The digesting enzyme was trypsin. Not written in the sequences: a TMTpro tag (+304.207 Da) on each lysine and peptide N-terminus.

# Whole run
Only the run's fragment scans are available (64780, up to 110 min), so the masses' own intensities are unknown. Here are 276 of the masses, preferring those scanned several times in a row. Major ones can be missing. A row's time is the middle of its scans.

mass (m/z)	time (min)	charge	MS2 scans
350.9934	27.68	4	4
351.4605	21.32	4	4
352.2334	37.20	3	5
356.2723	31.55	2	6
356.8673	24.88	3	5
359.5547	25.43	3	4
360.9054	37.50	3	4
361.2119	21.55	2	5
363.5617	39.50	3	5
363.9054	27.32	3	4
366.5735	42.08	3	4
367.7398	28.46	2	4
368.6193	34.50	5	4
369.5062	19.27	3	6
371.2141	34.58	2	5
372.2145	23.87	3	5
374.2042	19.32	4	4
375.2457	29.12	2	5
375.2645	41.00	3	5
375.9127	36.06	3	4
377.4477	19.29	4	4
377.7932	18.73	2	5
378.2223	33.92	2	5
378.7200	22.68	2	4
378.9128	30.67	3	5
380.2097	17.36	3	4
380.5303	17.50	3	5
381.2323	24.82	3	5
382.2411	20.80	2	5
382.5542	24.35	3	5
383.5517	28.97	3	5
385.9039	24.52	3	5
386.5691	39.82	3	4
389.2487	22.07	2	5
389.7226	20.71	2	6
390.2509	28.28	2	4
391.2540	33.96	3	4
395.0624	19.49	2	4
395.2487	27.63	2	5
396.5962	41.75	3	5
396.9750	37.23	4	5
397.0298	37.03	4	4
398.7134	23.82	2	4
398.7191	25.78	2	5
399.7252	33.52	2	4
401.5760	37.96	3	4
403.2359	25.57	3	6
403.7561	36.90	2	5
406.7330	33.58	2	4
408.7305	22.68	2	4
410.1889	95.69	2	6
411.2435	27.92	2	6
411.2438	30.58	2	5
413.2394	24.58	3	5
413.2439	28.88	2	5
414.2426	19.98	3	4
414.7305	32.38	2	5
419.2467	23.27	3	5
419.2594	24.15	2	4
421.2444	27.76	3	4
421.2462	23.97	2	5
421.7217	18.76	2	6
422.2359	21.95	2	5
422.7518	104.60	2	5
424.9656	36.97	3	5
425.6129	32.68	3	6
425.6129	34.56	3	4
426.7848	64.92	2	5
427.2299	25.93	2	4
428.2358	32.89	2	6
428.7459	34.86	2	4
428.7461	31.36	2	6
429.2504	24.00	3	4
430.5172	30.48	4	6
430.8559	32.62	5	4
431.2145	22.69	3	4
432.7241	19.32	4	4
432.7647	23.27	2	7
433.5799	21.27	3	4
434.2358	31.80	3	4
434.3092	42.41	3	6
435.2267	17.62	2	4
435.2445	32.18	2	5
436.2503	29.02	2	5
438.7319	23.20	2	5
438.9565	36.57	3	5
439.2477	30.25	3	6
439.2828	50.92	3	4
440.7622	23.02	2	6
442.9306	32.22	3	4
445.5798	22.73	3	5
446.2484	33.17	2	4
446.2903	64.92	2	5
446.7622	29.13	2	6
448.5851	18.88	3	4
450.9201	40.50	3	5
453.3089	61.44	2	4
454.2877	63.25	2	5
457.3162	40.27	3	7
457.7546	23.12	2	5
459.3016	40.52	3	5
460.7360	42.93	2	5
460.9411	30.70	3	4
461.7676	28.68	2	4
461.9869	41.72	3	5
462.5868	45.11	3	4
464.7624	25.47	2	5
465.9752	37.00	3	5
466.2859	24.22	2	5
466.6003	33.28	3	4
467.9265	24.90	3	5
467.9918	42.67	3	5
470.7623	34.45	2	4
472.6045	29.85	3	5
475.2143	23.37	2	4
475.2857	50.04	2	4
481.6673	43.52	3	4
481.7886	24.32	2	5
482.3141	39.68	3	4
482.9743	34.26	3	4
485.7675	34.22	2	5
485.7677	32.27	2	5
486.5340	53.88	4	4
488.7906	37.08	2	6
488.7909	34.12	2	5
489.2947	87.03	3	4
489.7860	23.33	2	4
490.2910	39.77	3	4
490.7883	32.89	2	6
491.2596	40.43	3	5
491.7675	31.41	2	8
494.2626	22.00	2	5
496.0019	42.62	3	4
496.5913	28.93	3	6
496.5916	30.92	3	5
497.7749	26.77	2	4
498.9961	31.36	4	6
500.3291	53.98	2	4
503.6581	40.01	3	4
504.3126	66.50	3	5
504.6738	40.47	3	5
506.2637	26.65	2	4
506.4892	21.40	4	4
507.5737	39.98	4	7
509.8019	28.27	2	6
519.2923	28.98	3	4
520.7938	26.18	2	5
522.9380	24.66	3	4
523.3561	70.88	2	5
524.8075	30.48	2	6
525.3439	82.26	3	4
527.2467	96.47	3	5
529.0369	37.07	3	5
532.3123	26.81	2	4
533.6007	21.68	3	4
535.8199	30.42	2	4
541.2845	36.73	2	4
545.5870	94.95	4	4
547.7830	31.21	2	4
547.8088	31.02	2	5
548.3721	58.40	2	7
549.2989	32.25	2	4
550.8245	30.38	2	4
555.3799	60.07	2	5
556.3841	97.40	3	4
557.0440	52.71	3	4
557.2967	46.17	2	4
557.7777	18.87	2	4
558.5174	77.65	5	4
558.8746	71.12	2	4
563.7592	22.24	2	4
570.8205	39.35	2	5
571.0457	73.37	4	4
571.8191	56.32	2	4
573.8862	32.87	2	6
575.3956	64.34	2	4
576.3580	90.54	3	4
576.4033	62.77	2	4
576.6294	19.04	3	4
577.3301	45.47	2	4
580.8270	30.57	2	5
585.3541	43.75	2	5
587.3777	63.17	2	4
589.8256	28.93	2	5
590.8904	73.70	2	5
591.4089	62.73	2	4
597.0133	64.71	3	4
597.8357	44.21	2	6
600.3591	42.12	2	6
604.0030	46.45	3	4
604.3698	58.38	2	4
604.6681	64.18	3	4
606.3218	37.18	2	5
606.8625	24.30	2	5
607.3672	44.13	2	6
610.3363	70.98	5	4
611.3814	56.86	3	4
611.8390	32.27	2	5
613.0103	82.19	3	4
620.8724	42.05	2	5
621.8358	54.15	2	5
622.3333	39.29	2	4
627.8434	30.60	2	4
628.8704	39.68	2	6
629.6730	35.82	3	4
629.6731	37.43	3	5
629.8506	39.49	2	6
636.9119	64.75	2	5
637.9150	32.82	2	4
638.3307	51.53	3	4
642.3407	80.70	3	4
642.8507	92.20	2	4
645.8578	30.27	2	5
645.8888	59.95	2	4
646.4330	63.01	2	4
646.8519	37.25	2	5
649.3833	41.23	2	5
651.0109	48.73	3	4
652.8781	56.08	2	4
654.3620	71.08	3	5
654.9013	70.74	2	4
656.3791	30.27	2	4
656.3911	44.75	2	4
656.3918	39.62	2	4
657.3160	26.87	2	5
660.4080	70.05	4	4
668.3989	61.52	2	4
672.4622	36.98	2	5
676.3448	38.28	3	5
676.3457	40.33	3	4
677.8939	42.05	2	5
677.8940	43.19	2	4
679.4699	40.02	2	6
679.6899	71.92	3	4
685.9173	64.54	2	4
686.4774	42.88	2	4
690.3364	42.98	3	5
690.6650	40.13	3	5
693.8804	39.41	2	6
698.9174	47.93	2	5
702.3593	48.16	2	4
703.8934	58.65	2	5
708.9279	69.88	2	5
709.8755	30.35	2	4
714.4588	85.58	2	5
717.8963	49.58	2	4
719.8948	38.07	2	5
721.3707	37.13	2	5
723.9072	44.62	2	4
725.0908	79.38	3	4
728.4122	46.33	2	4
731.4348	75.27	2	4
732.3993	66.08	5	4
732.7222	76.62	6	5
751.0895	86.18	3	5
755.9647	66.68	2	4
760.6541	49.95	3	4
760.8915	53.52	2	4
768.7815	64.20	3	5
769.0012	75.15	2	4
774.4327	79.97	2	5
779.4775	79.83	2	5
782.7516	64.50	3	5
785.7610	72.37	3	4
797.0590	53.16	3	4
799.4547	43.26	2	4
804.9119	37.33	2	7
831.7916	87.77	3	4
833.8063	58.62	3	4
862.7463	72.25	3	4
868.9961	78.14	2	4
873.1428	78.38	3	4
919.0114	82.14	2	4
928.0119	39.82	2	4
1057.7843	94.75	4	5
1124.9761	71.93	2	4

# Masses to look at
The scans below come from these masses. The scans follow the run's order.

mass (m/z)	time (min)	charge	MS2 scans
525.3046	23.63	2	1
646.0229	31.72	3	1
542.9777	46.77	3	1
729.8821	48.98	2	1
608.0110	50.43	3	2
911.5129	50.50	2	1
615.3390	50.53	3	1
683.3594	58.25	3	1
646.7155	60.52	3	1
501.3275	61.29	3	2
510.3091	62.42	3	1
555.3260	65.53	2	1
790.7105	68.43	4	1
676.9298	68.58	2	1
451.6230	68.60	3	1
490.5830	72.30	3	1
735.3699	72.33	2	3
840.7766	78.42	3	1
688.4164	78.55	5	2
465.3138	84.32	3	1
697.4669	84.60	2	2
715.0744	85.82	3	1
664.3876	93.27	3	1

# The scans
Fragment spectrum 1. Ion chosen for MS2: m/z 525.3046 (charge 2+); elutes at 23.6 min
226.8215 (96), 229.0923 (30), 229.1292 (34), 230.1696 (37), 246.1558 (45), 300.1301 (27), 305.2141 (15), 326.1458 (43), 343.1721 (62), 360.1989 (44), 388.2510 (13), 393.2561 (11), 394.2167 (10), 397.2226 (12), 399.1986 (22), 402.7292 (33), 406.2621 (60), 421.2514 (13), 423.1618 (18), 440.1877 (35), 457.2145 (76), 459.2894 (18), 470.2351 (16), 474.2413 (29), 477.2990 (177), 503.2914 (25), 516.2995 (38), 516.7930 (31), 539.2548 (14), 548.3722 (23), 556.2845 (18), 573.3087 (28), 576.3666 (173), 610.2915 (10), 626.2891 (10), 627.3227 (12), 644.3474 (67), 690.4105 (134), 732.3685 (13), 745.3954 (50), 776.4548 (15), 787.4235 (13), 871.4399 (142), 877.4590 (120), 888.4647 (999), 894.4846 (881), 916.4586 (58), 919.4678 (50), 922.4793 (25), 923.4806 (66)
Potential peptides:
1. TAVNNAR (confident, 99%)
Peaks accounted for:
mz,ion
229.1292,y2-NH3
246.1558,y2
300.1301,int NNA
305.2141,tag ion
343.1721,y3-NH3
360.1989,y3
399.1986,int AVNN
406.2621,b1
457.2145,y4-NH3
459.2894,b2-H2O
474.2413,y4
477.2990,b2
516.2995,prec-H2O(2+)
516.7930,prec-NH3(2+)
548.3722,a3
556.2845,y5-NH3
573.3087,y5
576.3666,b3
627.3227,y6-NH3
644.3474,y6
690.4105,b4
787.4235,b5-NH3

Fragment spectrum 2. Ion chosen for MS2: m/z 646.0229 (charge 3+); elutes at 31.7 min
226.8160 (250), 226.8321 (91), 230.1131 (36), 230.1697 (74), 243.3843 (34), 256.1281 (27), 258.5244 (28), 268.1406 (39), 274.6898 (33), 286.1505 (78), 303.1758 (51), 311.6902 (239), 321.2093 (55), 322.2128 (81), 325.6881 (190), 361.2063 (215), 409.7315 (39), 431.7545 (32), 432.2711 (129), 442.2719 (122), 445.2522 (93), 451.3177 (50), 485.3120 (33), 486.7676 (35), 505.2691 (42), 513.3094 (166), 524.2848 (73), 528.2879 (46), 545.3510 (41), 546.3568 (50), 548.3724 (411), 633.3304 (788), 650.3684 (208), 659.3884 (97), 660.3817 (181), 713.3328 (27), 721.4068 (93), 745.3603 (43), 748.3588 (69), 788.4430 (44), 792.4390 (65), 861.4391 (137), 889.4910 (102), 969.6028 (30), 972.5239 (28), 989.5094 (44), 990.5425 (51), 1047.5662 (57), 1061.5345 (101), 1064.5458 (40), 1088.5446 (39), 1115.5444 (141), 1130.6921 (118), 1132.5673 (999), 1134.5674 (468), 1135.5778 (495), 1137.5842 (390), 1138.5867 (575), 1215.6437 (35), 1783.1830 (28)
Potential peptides:
1. HAHAPAPSADEPK (confident, 99%)
Peaks accounted for:
mz,ion
256.1281,int APS
274.6898,y2(2+)
325.6881,b3(2+)
361.2063,b4(2+)
409.7315,b5(2+)
442.2719,b1
445.2522,b6(2+)
451.3177,y1
485.3120,a2
513.3094,b2
524.2848,y7(2+)
528.2879,b8-H2O(2+)
548.3724,y2
650.3684,b3
660.3817,y3-NH3
721.4068,b4
792.4390,y4
889.4910,b6
1047.5662,y7
1215.6437,y9

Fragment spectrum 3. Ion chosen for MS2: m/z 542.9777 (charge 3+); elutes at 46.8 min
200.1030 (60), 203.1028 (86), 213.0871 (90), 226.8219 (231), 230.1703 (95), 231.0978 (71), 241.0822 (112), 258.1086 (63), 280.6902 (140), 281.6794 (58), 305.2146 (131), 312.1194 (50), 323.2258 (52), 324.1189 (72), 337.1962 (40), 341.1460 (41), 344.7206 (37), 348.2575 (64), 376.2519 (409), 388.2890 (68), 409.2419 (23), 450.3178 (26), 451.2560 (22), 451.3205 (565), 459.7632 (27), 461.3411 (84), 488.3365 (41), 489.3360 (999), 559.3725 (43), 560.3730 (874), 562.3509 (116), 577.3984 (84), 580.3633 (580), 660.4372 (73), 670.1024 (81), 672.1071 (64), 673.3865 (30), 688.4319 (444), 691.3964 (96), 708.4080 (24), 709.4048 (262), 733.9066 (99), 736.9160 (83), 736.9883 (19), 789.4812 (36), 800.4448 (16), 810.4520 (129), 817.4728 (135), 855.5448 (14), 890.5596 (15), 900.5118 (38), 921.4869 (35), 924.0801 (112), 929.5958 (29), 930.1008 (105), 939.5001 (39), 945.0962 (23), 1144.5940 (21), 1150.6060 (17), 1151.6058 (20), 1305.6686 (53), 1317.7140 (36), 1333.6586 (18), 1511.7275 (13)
Potential peptides:
1. AIAQETEEK (confident, 99%)
Peaks accounted for:
mz,ion
200.1030,int AQ
203.1028,int ET-CO
213.0871,int ET-H2O
231.0978,int ET
258.1086,int QE
281.6794,y2-H2O(2+)
305.2146,tag ion
348.2575,a1
376.2519,b1
451.3205,y1
461.3411,a2
489.3360,b2
560.3730,b3
562.3509,y2-H2O
580.3633,y2
660.4372,a4
688.4319,b4
691.3964,y3-H2O
709.4048,y3
789.4812,a5
800.4448,b5-NH3
810.4520,y4
817.4728,b5
900.5118,b6-H2O
921.4869,y5-H2O
939.5001,y5

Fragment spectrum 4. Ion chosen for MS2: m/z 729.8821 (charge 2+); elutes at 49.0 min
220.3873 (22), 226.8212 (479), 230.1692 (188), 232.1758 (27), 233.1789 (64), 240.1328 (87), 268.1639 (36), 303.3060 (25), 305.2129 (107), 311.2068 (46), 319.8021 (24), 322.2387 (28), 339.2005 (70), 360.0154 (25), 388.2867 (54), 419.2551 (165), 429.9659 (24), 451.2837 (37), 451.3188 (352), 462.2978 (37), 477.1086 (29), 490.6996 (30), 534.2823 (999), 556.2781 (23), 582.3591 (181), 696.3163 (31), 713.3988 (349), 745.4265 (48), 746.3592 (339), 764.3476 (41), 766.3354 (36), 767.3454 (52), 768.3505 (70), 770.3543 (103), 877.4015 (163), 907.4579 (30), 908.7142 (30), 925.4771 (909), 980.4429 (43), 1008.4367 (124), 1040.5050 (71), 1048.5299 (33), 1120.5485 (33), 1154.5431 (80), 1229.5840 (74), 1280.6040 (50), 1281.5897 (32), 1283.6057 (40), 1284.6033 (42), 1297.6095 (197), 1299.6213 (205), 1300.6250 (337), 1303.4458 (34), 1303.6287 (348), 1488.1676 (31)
Potential peptides:
1. NDPDMMK (confident, 99%)
Peaks accounted for:
mz,ion
305.2129,tag ion
419.2551,b1
451.3188,y1
534.2823,b2
582.3591,y2
713.3988,y3
746.3592,b4
877.4015,b5
925.4771,y5
980.4429,a6
1008.4367,b6
1040.5050,y6

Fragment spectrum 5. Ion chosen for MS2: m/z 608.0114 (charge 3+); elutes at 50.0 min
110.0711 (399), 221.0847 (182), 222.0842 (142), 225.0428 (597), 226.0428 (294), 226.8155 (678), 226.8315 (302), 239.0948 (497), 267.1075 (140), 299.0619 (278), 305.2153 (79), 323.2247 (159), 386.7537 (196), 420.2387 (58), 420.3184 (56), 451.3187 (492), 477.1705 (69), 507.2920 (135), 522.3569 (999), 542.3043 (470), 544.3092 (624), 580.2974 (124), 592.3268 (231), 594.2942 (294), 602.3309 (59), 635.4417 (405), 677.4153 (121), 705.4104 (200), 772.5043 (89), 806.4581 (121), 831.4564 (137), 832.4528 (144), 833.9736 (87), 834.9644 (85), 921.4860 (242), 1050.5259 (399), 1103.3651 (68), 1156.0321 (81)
Potential peptides:
1. TEGLTDEHIAK (confident, 99%)
Peaks accounted for:
mz,ion
110.0711,immonium H
267.1075,int EH
305.2153,tag ion
386.7537,y4(2+)
451.3187,y1
522.3569,y2
592.3268,b3
594.2942,b8(2+)
602.3309,prec-NH3(3+)
635.4417,y3
677.4153,a4
705.4104,b4
772.5043,y4
806.4581,b5
921.4860,b6
1050.5259,b7

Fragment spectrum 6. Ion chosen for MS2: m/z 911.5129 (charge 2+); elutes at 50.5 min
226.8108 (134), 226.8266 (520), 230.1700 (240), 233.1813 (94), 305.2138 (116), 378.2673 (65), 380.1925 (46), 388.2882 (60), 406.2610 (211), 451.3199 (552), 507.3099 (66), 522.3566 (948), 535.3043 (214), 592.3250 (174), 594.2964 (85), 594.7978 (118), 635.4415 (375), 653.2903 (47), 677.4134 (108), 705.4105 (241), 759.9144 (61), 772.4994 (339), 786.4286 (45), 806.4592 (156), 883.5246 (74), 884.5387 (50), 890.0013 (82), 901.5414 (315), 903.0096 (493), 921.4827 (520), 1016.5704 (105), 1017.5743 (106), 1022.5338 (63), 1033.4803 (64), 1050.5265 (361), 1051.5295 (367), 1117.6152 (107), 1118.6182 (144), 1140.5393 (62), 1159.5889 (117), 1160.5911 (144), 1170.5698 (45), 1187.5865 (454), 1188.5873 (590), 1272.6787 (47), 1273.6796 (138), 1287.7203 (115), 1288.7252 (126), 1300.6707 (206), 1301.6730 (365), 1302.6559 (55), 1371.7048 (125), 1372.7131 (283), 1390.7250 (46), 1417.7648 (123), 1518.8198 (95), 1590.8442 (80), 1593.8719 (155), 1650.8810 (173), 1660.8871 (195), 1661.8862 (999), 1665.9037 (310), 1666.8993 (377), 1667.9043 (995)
The same neutral mass as scan 5, at another charge. Recurring here: scan 5's b5, b6, b7, b8(2+), y1, y2, y3 and y4.
Potential peptides:
1. TEGLTDEHIAK (confident, 99%)
Peaks accounted for:
mz,ion
305.2138,tag ion
378.2673,a1
380.1925,int EHI
406.2610,b1
451.3199,y1
507.3099,a2
522.3566,y2
535.3043,b2
592.3250,b3
594.2964,b8(2+)
594.7978,b8(2+)+i
635.4415,y3
677.4134,a4
705.4105,b4
772.4994,y4
806.4592,b5
883.5246,y5-H2O
901.5414,y5
921.4827,b6
1016.5704,y6
1017.5743,y6+i
1022.5338,a7
1050.5265,b7
1051.5295,b7+i
1117.6152,y7
1118.6182,y7+i
1159.5889,a8
1160.5911,a8+i
1187.5865,b8
1188.5873,b8+i
1272.6787,a9
1287.7203,y9
1288.7252,y9+i
1300.6707,b9
1371.7048,b10

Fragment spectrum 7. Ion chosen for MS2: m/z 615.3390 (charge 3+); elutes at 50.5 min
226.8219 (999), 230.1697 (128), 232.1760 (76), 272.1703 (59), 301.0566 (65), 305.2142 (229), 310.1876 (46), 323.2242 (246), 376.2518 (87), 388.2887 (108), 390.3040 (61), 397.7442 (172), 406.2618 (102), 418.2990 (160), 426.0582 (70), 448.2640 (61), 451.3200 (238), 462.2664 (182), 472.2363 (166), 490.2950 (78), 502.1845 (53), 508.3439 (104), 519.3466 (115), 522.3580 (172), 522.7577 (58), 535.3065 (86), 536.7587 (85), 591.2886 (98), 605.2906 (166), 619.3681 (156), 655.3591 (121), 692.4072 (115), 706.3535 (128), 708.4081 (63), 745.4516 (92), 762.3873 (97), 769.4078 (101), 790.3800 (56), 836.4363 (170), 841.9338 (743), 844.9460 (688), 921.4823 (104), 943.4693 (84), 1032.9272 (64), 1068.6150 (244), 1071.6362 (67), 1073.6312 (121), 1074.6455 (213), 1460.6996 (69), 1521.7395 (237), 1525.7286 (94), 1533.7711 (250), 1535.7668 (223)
Potential peptides: no peptide assigned

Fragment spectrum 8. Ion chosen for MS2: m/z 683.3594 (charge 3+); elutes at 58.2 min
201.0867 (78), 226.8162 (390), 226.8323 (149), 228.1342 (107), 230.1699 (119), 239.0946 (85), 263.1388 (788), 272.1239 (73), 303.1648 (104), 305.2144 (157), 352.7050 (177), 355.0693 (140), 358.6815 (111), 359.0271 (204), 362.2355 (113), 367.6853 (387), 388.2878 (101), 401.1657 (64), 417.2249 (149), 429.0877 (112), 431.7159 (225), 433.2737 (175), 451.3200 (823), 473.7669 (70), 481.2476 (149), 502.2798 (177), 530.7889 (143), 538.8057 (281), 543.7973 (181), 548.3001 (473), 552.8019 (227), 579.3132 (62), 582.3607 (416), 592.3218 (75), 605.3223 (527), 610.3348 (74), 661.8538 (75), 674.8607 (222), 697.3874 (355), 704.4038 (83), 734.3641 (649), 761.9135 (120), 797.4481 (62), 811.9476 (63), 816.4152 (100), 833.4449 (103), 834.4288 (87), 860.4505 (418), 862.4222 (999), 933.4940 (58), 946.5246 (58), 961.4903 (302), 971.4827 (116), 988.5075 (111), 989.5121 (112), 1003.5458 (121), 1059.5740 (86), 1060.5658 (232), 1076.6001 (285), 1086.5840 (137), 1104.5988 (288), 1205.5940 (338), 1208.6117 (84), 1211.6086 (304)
Potential peptides:
1. GADGEQVVQYDMK (confident, 98%)
Peaks accounted for:
mz,ion
228.1342,int QV
305.2144,tag ion
362.2355,b1
433.2737,b2
451.3200,y1
548.3001,b3
582.3607,y2
605.3223,b4
697.3874,y3
734.3641,b5
834.4288,a6
860.4505,y4
862.4222,b6
933.4940,a7
961.4903,b7
971.4827,y5-NH3
988.5075,y5
989.5121,y5+i
1060.5658,b8

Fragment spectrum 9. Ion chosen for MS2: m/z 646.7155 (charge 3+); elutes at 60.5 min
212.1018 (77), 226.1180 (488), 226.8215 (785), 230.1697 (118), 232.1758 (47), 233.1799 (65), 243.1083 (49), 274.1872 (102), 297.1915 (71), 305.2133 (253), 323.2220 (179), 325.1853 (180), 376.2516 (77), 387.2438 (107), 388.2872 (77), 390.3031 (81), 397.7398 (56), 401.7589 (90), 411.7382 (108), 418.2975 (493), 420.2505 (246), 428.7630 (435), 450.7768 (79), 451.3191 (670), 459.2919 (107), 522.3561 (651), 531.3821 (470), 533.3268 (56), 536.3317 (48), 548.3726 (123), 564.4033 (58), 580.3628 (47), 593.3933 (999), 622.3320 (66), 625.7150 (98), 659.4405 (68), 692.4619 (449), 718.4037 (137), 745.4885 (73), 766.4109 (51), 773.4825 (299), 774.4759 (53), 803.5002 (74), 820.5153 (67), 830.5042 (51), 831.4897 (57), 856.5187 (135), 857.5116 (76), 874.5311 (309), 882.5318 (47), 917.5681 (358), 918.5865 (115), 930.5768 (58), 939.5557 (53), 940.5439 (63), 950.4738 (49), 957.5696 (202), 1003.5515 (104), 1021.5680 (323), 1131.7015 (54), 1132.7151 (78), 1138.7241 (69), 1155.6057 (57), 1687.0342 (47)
Potential peptides:
1. ILNQTM[+15.9949]PQVAAK (confident, 99%)
Peaks accounted for:
mz,ion
226.1180,int PQ
243.1083,int NQ
305.2133,tag ion
325.1853,int PQV
390.3031,a1
418.2975,b1
450.7768,y6-NH3(2+)
451.3191,y1
459.2919,y6(2+)
522.3561,y2
531.3821,b2
593.3933,y3
692.4619,y4
745.4885,a4
773.4825,b4
803.5002,y5-NH3
820.5153,y5
856.5187,b5-H2O
857.5116,b5-NH3
874.5311,b5
917.5681,y6
957.5696,b6-CH4SO
1003.5515,b6-H2O
1021.5680,b6

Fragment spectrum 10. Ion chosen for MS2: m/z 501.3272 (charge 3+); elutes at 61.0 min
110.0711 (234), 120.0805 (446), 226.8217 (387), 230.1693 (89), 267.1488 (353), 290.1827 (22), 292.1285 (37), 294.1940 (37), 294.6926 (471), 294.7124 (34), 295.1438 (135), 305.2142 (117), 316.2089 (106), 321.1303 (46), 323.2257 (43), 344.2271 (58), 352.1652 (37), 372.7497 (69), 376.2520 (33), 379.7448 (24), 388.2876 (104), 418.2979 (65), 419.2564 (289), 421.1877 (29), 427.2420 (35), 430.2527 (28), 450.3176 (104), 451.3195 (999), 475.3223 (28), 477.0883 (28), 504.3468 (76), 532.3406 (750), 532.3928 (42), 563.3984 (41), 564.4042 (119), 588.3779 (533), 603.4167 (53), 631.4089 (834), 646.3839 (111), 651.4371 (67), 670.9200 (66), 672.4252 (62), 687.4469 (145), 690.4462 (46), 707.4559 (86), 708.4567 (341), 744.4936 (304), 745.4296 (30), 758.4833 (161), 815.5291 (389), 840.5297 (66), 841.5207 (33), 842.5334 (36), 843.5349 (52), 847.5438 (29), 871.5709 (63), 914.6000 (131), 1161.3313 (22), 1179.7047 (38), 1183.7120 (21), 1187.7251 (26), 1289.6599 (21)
Potential peptides:
1. NLVIAVHK (confident, 99%)
Peaks accounted for:
mz,ion
110.0711,immonium H
294.6926,y2(2+)
305.2142,tag ion
344.2271,y3(2+)
379.7448,y4(2+)
419.2564,b1
451.3195,y1
504.3468,a2
532.3406,b2
588.3779,y2
603.4167,a3
631.4089,b3
687.4469,y3
744.4936,b4
758.4833,y4
815.5291,b5
871.5709,y5
914.6000,b6

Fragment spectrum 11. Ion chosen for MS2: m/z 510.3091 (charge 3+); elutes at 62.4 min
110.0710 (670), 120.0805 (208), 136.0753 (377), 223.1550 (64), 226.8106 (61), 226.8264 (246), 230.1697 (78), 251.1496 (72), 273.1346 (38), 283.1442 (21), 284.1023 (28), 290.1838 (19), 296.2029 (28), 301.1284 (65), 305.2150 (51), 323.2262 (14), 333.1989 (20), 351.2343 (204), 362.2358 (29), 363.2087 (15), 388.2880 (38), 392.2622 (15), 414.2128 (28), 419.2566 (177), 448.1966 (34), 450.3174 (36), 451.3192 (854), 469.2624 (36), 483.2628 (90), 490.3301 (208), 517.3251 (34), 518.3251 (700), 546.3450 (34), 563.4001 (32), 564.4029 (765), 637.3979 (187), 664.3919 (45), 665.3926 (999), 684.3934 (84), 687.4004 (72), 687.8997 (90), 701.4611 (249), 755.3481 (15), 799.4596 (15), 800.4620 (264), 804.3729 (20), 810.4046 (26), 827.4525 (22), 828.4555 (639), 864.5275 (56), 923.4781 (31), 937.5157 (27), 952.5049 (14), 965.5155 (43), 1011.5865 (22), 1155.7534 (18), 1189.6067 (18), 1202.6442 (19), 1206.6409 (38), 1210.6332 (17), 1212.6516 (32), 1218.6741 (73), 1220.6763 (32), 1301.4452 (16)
Potential peptides:
1. GGVFYHLK (confident, 99%)
Peaks accounted for:
mz,ion
110.0710,immonium H
120.0805,immonium F
136.0753,immonium Y
223.1550,int HL-CO
251.1496,int HL
273.1346,int YH-CO
301.1284,int YH
305.2150,tag ion
351.2343,y3(2+)
362.2358,b1
414.2128,int YHL
419.2566,b2
448.1966,int FYH
451.3192,y1
483.2628,b6(2+)
490.3301,a3
518.3251,b3
564.4029,y2
637.3979,a4
665.3926,b4
701.4611,y3
800.4620,a5
828.4555,b5
864.5275,y4
937.5157,a6
965.5155,b6
1011.5865,y5

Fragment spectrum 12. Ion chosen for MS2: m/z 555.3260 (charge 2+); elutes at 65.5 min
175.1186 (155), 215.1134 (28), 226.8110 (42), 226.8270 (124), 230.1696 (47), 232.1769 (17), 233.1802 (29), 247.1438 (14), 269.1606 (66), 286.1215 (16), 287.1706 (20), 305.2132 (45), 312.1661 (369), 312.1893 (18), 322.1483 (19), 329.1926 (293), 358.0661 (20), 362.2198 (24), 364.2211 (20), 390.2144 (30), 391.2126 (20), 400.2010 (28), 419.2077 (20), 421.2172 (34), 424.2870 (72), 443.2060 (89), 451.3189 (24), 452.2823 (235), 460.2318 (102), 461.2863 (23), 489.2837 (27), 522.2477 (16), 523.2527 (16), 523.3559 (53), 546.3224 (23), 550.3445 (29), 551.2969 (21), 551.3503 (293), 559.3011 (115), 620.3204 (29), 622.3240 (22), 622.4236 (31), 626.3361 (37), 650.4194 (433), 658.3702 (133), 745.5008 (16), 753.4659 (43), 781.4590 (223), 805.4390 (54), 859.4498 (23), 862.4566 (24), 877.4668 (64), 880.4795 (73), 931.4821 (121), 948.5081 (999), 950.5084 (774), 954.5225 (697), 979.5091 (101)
Potential peptides:
1. FVVMPGR (confident, 99%)
Peaks accounted for:
mz,ion
175.1186,y1
215.1134,y2-NH3
286.1215,int MPG
305.2132,tag ion
312.1661,y3-NH3
329.1926,y3
424.2870,a1
443.2060,y4-NH3
452.2823,b1
460.2318,y4
523.3559,a2
546.3224,prec-H2O(2+)
551.3503,b2
559.3011,y5
622.4236,a3
650.4194,b3
658.3702,y6
753.4659,a4
781.4590,b4

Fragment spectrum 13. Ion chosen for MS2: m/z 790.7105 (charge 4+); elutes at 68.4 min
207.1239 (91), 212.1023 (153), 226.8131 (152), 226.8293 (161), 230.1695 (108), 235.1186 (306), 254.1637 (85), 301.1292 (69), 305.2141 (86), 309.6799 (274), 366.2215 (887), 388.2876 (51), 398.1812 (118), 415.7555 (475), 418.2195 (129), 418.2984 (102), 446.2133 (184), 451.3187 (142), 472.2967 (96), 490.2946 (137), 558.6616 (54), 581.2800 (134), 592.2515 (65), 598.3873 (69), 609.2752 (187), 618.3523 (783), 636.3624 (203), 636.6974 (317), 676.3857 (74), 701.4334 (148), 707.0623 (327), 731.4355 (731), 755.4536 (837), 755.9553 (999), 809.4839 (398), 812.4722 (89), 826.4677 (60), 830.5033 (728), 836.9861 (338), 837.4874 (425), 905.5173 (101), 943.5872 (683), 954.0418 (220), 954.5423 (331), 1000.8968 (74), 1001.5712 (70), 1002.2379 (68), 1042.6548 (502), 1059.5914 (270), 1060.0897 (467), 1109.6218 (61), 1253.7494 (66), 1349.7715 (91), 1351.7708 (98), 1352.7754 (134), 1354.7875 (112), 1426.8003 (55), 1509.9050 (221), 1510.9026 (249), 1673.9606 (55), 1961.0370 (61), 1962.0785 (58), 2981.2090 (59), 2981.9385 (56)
Potential peptides:
1. GQQLVLVPNPHYPGNKPNFK (confident, 99%)
Peaks accounted for:
mz,ion
207.1239,int PH-CO
212.1023,int PN
235.1186,int PH
301.1292,int HY
305.2141,tag ion
398.1812,int PHY
446.2133,int PNPH
451.3187,y1
490.2946,b2
598.3873,y2
609.2752,int PNPHY
618.3523,b3
636.3624,y11(3+)
636.6974,y11(3+)+i
731.4355,b4
755.4536,y8(2+)
755.9553,y8(2+)+i
809.4839,y4
830.5033,b5
836.9861,y9(2+)
837.4874,y9(2+)+i
905.5173,y10(2+)
943.5872,b6
954.0418,y11(2+)
954.5423,y11(2+)+i
1042.6548,b7
1059.5914,y13(2+)
1060.0897,y13(2+)+i
1253.7494,b9
1509.9050,y8
1510.9026,y8+i

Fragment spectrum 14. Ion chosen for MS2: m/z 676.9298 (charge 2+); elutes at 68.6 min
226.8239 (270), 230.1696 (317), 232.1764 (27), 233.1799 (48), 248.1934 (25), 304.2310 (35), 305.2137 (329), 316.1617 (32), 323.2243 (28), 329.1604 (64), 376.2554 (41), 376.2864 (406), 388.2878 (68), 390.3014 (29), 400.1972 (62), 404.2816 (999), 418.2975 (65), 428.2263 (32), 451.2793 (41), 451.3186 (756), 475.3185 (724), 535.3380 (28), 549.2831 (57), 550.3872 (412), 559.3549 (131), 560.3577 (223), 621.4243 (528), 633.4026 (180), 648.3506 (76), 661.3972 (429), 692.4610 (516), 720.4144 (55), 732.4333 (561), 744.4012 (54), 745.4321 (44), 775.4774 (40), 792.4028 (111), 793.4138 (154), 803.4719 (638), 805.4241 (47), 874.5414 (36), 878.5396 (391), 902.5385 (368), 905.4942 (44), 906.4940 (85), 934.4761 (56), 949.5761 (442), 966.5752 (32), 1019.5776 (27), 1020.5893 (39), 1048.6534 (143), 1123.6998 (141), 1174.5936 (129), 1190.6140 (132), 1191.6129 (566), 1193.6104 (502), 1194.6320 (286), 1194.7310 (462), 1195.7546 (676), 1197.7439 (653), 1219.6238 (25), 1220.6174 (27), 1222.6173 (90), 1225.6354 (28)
Potential peptides:
1. VAWAAVK (confident, 99%)
Peaks accounted for:
mz,ion
305.2137,tag ion
329.1604,int AWA
376.2864,a1
400.1972,int AWAA
404.2816,b1
428.2263,int WAAV
451.3186,y1
475.3185,b2
550.3872,y2
621.4243,y3
633.4026,a3
661.3972,b3
692.4610,y4
732.4333,b4
775.4774,a5
803.4719,b5
874.5414,a6
878.5396,y5
902.5385,b6
949.5761,y6

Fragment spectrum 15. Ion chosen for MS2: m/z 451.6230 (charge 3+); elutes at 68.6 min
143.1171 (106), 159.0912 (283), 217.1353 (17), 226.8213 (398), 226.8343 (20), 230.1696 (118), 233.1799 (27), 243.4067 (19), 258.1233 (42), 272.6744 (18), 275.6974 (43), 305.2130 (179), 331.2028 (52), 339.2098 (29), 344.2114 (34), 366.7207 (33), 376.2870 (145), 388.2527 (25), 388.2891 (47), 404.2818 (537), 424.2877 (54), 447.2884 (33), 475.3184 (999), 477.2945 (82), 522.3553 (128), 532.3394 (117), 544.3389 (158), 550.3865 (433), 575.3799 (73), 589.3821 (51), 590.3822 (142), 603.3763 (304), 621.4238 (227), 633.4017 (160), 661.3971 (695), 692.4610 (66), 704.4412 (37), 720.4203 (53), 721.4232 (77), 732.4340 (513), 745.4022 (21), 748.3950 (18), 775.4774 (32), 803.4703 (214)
Same neutral mass as scan 14, at another charge and at about the same time. Recurring here: scan 14's b1, b2, b3, b4, b5, y2, y3 and y4.
Potential peptides:
1. VAWAAVK (confident, 98%)
Peaks accounted for:
mz,ion
159.0912,immonium W
258.1233,int AW
275.6974,y2(2+)
305.2130,tag ion
376.2870,a1
404.2818,b1
475.3184,b2
550.3865,y2
621.4238,y3
633.4017,a3
661.3971,b3
692.4610,y4
704.4412,a4
732.4340,b4
775.4774,a5
803.4703,b5

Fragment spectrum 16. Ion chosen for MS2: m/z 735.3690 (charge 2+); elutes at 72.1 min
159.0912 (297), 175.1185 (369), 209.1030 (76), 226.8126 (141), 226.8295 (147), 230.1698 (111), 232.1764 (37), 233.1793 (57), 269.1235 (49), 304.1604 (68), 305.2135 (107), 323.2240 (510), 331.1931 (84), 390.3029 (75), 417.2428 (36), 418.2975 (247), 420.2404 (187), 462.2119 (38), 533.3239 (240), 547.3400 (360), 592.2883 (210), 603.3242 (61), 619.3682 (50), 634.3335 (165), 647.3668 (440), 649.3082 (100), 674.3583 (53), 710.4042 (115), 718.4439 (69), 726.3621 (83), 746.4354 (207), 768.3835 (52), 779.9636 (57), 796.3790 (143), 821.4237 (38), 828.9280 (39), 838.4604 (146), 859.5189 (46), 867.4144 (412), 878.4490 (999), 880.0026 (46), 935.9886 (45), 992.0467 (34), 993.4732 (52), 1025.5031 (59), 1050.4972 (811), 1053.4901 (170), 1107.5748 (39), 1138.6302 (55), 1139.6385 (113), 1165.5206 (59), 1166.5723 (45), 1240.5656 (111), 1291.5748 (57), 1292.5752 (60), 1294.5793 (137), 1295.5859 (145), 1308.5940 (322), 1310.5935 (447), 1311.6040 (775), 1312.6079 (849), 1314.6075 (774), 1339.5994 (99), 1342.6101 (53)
Potential peptides:
1. DGDGFAWIER (probable, 95%)
Peaks accounted for:
mz,ion
159.0912,immonium W
175.1185,y1
304.1604,y2
305.2135,tag ion
417.2428,y3
420.2404,b1
462.2119,int GFAW
592.2883,b3
603.3242,y4
649.3082,b4
674.3583,y5
726.3621,prec-H2O(2+)
768.3835,a5
796.3790,b5
821.4237,y6
867.4144,b6
878.4490,y7
993.4732,y8
1025.5031,a7
1050.4972,y9
1053.4901,b7
1166.5723,b8

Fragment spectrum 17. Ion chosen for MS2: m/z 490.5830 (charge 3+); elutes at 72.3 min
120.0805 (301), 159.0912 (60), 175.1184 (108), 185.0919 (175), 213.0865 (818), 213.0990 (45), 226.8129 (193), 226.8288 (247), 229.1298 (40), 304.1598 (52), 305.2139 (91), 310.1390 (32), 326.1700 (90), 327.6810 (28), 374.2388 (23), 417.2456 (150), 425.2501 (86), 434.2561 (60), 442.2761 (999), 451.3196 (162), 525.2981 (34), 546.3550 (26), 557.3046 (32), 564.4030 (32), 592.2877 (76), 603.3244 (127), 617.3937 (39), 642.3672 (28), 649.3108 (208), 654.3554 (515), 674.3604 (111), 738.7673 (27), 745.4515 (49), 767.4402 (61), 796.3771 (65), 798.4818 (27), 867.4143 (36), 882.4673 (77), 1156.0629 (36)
Same neutral mass as scan 16, at another charge and at about the same time. The peaks in common include that scan's b4, b5, b6, y1, y2, y3, y4 and y5.
Potential peptides:
1. DGDGFAWIER (probable, 95%)
Peaks accounted for:
mz,ion
120.0805,immonium F
159.0912,immonium W
175.1184,y1
304.1598,y2
305.2139,tag ion
417.2456,y3
592.2877,b3
603.3244,y4
649.3108,b4
674.3604,y5
796.3771,b5
867.4143,b6

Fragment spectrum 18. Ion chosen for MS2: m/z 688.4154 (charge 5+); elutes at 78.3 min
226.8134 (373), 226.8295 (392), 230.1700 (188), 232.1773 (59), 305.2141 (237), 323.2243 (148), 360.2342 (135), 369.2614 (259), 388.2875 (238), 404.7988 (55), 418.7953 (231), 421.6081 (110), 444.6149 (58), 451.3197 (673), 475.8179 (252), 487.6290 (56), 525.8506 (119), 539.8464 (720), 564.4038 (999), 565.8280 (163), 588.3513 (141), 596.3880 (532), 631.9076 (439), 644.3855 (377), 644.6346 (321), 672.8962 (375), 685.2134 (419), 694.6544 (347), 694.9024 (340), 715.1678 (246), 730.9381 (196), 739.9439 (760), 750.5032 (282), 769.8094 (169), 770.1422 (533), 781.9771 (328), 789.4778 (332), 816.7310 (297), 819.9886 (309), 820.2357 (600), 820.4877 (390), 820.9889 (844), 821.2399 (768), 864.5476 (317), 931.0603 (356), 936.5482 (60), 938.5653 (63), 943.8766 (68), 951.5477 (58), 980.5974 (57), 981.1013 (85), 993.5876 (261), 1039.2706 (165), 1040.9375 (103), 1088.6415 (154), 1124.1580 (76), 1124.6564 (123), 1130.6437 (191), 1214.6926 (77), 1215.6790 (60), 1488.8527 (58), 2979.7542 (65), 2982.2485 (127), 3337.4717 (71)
Potential peptides:
1. KVNQLASEVNALKHENSVLK (confident, 99%)
Peaks accounted for:
mz,ion
305.2141,tag ion
369.2614,b1(2+)
418.7953,b2(2+)
451.3197,y1
475.8179,b3(2+)
539.8464,b4(2+)
564.4038,y2
565.8280,y7(2+)
596.3880,b5(2+)
631.9076,b6(2+)
730.9381,b8-H2O(2+)
739.9439,b8(2+)
750.5032,y4
770.1422,b13(3+)
781.9771,y8(2+)
789.4778,b9(2+)
864.5476,y5
931.0603,y11(2+)
938.5653,b12(2+)
980.5974,y12(2+)
981.1013,y12(2+)+i
993.5876,y6
1088.6415,y14(2+)
1124.1580,y15(2+)
1124.6564,y15(2+)+i
1130.6437,y7

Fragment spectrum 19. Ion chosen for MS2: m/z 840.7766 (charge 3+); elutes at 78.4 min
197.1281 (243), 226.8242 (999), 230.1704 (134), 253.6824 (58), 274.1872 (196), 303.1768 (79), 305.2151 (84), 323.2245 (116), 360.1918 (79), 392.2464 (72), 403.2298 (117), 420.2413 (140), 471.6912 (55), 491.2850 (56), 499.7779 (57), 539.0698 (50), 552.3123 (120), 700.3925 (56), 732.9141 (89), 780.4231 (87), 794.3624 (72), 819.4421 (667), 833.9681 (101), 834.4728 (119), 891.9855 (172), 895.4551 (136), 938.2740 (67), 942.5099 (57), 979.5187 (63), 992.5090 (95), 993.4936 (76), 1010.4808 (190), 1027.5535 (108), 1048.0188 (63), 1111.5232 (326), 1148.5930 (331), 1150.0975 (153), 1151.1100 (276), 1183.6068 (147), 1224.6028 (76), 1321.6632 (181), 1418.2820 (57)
Potential peptides:
1. DAM[+15.9949]TDKIEVVFEDEVR (probable, 90%)
Peaks accounted for:
mz,ion
274.1872,y2
305.2151,tag ion
392.2464,a1
403.2298,y3
420.2413,b1
491.2850,b2
700.3925,b7(2+)
794.3624,y6
819.4421,prec-CH4SO(3+)
833.9681,y11(2+)
834.4728,y11(2+)+i
992.5090,y8

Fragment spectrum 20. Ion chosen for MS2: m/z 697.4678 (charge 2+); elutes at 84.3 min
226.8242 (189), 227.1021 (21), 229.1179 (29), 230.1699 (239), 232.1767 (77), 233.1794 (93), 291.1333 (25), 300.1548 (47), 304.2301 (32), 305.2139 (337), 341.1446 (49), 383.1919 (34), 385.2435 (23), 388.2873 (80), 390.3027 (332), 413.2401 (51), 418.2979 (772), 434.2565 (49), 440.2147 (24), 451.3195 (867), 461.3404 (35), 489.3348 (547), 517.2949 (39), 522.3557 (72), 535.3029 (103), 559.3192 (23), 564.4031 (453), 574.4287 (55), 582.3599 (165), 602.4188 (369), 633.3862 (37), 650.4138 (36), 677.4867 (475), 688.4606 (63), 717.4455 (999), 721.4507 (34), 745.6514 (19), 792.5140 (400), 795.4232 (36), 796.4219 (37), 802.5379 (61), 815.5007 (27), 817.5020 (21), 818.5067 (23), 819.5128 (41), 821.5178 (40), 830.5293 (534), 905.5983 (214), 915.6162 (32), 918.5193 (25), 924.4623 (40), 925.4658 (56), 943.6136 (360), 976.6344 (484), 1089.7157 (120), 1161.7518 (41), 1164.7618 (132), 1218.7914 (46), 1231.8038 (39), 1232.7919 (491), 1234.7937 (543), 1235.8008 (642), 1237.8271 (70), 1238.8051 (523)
Potential peptides:
1. IAIDILK (confident, 99%)
Peaks accounted for:
mz,ion
229.1179,int ID
300.1548,int AID
305.2139,tag ion
390.3027,a1
413.2401,int AIDI
418.2979,b1
451.3195,y1
461.3404,a2
489.3348,b2
564.4031,y2
574.4287,a3
602.4188,b3
677.4867,y3
688.4606,prec-H2O(2+)
717.4455,b4
792.5140,y4
802.5379,a5
830.5293,b5
905.5983,y5
915.6162,a6
943.6136,b6
976.6344,y6
Further peaks fit a co-eluting peptide: ETPYEPMPENVEEIVAQAK, charge 4, m/z 696.37; its peaks: y2 522.3557, b2 535.3029, y3 650.4138, y4 721.4507, b4 795.4232, b5 924.4623

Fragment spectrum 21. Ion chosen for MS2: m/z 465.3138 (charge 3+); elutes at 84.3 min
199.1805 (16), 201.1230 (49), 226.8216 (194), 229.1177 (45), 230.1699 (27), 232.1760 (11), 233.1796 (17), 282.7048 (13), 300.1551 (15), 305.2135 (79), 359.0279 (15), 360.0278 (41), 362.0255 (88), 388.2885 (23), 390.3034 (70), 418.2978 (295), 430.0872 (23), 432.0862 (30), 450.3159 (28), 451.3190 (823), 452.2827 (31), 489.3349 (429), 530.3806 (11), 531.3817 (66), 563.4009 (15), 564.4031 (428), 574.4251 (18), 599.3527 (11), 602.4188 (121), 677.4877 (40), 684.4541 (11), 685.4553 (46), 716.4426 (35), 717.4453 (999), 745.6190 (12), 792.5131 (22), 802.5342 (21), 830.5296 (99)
Same neutral mass as scan 20, at another charge and at about the same time. The peaks in common include scan 20's b2, b3, b4, b5, y1, y2, y3 and y4.
Potential peptides:
1. IAIDILK (confident, 98%)
Peaks accounted for:
mz,ion
201.1230,int ID-CO
229.1177,int ID
282.7048,y2(2+)
300.1551,int AID
305.2135,tag ion
390.3034,a1
418.2978,b1
451.3190,y1
489.3349,b2
564.4031,y2
574.4251,a3
602.4188,b3
677.4877,y3
717.4453,b4
792.5131,y4
802.5342,a5
830.5296,b5

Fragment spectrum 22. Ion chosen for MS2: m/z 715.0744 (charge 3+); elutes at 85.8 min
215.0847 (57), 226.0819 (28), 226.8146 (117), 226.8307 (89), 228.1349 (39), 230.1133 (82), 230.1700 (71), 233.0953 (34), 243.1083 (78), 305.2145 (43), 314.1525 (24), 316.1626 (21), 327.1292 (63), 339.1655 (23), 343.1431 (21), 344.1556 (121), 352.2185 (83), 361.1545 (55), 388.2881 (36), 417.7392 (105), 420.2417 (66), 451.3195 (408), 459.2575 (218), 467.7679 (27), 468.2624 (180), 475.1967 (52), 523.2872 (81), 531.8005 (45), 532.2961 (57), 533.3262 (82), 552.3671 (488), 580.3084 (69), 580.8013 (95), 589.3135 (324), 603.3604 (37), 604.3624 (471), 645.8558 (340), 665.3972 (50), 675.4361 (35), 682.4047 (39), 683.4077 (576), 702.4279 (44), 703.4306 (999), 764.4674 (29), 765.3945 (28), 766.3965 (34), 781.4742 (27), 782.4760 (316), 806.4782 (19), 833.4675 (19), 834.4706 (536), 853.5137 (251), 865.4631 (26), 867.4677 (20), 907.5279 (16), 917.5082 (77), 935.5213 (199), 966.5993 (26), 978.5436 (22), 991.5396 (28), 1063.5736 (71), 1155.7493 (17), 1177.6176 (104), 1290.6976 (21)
Potential peptides:
1. DLAVMTQNLAVMTK (confident, 99%)
Peaks accounted for:
mz,ion
215.0847,int MT-H2O
228.1349,int NL
230.1133,int TQ
233.0953,int MT
243.1083,int QN
305.2145,tag ion
343.1431,int MTQ-H2O
344.1556,int TQN
361.1545,int MTQ
420.2417,b1
451.3195,y1
475.1967,int MTQN
533.3262,b2
552.3671,y2
604.3624,b3
665.3972,y3-H2O
675.4361,a4
683.4077,y3
703.4306,b4
764.4674,y4-H2O
782.4760,y4
806.4782,a5
834.4706,b5
853.5137,y5
907.5279,a6
917.5082,b6-H2O
935.5213,b6
966.5993,y6
1063.5736,b7
1177.6176,b8
1290.6976,b9

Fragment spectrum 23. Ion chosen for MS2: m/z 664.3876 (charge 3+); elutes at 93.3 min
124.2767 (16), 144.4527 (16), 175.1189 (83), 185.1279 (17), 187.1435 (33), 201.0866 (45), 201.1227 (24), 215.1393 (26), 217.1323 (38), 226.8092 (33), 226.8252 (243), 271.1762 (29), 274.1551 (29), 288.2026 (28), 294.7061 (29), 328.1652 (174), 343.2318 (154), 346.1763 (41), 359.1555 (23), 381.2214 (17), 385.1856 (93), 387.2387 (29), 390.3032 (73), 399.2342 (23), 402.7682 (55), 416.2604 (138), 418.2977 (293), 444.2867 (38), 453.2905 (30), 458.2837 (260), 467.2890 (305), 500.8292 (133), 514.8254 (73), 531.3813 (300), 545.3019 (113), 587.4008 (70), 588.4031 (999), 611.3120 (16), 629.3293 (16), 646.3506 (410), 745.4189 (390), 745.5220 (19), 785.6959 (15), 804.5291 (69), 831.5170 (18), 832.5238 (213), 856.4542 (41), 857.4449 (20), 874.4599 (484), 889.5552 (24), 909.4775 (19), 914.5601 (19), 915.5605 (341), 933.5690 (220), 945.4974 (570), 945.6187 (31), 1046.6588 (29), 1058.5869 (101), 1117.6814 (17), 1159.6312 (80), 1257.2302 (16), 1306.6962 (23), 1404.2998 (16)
Potential peptides:
1. ILGPFTLAEVTEQLR (confident, 99%)
Peaks accounted for:
mz,ion
175.1189,y1
185.1279,int LA
187.1435,int TL-CO
201.0866,int AE
201.1227,int VT
215.1393,int TL
271.1762,y2-NH3
288.2026,y2
328.1652,int PFT-H2O
346.1763,int PFT
359.1555,int TEQ
390.3032,a1
399.2342,y3-NH3
416.2604,y3
418.2977,b1
531.3813,b2
545.3019,y4
588.4031,b3
629.3293,y5-NH3
646.3506,y5
745.4189,y6
804.5291,a5
832.5238,b5
856.4542,y7-H2O
874.4599,y7
915.5605,b6-H2O
933.5690,b6
945.4974,y8
1046.6588,b7
1058.5869,y9
1159.6312,y10
1306.6962,y11

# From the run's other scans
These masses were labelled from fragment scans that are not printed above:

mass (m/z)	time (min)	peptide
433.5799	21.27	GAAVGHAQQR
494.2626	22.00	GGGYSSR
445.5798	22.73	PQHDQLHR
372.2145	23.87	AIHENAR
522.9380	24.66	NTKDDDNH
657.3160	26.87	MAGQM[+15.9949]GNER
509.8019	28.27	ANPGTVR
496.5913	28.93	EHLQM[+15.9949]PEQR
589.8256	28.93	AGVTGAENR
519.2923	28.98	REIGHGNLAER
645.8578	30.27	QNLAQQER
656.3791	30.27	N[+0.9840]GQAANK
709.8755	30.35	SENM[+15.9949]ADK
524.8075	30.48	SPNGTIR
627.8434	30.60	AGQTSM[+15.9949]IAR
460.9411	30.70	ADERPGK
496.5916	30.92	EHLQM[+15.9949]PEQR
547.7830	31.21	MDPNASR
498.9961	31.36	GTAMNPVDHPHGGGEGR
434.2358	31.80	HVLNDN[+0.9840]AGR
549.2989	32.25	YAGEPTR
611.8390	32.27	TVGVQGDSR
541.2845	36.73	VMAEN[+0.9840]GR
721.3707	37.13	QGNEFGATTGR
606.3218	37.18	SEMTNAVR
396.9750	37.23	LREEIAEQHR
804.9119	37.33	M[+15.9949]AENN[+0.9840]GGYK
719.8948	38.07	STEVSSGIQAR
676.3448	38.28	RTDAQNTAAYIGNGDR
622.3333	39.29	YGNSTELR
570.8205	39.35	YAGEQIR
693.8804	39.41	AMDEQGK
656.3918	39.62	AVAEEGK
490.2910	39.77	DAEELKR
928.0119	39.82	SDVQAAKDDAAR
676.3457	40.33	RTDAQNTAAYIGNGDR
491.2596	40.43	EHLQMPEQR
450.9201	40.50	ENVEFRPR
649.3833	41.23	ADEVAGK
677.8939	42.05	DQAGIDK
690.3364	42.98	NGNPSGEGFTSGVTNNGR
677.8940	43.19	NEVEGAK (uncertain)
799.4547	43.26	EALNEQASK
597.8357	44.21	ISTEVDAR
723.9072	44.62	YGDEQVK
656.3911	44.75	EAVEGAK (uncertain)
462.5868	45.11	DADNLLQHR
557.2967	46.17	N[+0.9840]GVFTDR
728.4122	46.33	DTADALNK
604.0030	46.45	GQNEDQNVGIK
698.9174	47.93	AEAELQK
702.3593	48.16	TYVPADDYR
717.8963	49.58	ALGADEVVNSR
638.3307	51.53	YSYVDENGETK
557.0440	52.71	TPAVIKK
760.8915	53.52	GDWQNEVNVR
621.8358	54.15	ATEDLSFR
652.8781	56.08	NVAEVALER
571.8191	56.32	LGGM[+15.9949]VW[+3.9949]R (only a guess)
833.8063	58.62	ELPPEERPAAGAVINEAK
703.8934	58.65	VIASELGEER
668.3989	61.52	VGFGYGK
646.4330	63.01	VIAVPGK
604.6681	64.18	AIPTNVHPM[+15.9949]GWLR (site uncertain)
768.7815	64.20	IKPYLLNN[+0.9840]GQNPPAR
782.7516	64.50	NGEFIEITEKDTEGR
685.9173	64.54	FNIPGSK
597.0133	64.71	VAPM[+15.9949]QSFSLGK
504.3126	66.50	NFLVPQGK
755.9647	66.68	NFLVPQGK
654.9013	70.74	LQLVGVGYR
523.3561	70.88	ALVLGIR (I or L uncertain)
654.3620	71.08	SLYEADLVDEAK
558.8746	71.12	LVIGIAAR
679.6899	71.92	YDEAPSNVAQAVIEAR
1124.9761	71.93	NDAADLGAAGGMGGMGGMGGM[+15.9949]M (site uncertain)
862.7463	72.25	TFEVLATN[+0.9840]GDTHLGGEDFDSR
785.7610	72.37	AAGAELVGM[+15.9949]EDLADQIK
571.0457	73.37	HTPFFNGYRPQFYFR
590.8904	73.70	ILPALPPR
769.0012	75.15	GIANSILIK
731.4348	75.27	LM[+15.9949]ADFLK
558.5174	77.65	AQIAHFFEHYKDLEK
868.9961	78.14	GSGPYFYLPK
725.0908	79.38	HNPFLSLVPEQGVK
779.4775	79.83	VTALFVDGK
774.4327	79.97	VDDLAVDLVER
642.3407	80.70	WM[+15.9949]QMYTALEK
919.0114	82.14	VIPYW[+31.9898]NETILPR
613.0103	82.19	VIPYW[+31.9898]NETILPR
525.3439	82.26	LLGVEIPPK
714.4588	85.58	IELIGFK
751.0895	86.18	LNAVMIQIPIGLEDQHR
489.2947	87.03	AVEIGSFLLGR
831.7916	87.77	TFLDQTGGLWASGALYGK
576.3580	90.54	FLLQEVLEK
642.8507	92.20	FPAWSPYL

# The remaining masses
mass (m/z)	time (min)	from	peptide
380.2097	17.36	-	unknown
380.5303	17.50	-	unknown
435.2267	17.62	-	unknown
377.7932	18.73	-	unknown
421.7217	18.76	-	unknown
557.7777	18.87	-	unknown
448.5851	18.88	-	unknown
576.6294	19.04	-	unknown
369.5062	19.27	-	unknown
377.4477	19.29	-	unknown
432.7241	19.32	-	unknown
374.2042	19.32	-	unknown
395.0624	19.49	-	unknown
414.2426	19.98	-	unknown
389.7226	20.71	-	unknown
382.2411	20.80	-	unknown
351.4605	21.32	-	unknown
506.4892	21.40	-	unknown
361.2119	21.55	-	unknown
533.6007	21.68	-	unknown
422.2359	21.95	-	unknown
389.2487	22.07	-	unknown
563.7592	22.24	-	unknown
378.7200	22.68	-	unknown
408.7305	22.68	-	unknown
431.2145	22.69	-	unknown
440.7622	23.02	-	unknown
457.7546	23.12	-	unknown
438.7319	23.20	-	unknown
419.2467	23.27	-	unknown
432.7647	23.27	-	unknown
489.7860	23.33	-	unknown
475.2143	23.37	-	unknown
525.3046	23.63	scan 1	TAVNNAR
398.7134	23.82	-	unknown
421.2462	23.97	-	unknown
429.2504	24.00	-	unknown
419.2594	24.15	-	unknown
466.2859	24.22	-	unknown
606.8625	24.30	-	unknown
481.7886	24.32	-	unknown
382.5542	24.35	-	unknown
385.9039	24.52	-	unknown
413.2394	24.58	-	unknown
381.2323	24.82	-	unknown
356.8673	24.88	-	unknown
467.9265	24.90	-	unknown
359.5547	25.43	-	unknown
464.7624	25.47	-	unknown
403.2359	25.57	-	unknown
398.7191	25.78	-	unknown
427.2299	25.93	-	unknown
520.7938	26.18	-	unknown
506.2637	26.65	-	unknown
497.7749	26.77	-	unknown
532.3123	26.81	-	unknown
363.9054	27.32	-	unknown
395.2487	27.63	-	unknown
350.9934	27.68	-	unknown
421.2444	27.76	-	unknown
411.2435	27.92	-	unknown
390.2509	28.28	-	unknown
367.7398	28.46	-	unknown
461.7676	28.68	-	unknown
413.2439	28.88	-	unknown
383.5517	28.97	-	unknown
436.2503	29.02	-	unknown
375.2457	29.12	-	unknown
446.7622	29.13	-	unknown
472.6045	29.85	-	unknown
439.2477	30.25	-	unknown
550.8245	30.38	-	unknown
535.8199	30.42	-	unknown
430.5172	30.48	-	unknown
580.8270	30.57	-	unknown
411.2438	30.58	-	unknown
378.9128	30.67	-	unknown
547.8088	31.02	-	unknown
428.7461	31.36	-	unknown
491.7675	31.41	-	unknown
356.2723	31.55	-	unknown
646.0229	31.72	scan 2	HAHAPAPSADEPK
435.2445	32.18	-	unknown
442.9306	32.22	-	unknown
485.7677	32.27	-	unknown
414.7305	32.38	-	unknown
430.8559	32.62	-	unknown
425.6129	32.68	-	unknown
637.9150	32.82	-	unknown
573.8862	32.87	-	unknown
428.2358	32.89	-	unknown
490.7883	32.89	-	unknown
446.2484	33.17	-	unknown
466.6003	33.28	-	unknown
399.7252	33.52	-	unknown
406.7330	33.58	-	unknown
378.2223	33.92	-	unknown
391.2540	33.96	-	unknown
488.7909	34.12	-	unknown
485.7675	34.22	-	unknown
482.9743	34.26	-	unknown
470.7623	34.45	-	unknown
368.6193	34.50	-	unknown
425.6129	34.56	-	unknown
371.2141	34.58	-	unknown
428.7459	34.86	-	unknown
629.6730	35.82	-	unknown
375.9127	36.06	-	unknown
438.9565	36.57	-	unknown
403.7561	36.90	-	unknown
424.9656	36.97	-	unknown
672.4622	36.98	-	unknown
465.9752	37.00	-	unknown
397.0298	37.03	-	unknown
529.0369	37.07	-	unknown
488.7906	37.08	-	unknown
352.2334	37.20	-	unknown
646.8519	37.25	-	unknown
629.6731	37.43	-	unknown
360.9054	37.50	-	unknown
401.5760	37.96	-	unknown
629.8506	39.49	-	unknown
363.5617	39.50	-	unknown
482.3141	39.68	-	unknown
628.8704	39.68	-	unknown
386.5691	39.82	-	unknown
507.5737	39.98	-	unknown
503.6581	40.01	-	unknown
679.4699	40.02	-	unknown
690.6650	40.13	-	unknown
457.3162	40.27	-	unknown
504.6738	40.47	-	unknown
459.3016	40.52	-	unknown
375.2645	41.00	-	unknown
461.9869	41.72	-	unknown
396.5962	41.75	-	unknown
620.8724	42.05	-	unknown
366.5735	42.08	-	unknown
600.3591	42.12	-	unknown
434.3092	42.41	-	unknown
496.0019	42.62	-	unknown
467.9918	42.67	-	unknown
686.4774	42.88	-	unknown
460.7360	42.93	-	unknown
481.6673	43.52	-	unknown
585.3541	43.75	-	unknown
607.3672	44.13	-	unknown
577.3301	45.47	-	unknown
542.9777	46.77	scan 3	AIAQETEEK
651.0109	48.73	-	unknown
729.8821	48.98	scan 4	NDPDMMK
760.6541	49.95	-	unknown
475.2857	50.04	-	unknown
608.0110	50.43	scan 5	TEGLTDEHIAK
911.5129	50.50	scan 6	TEGLTDEHIAK
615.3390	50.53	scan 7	unknown
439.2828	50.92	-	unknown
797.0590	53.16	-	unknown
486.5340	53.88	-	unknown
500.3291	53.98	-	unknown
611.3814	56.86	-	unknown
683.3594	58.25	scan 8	GADGEQVVQYDMK
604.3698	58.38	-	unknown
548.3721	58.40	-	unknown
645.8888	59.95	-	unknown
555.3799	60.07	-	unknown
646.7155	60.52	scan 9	ILNQTM[+15.9949]PQVAAK
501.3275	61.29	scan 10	NLVIAVHK
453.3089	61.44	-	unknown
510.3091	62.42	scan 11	GGVFYHLK
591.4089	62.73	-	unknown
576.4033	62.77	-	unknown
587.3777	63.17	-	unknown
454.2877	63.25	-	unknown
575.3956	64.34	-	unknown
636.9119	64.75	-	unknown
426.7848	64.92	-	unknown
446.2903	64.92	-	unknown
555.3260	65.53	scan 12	FVVMPGR
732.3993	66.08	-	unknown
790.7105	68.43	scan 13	GQQLVLVPNPHYPGNKPNFK
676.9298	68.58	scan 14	VAWAAVK
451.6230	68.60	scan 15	VAWAAVK
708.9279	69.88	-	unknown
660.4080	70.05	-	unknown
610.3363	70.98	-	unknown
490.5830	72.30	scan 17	DGDGFAWIER
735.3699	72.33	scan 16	DGDGFAWIER
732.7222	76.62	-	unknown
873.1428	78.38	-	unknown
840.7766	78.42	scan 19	DAM[+15.9949]TDKIEVVFEDEVR
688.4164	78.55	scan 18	KVNQLASEVNALKHENSVLK
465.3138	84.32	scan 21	IAIDILK
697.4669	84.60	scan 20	IAIDILK
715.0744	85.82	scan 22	DLAVMTQNLAVMTK
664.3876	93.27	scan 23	ILGPFTLAEVTEQLR
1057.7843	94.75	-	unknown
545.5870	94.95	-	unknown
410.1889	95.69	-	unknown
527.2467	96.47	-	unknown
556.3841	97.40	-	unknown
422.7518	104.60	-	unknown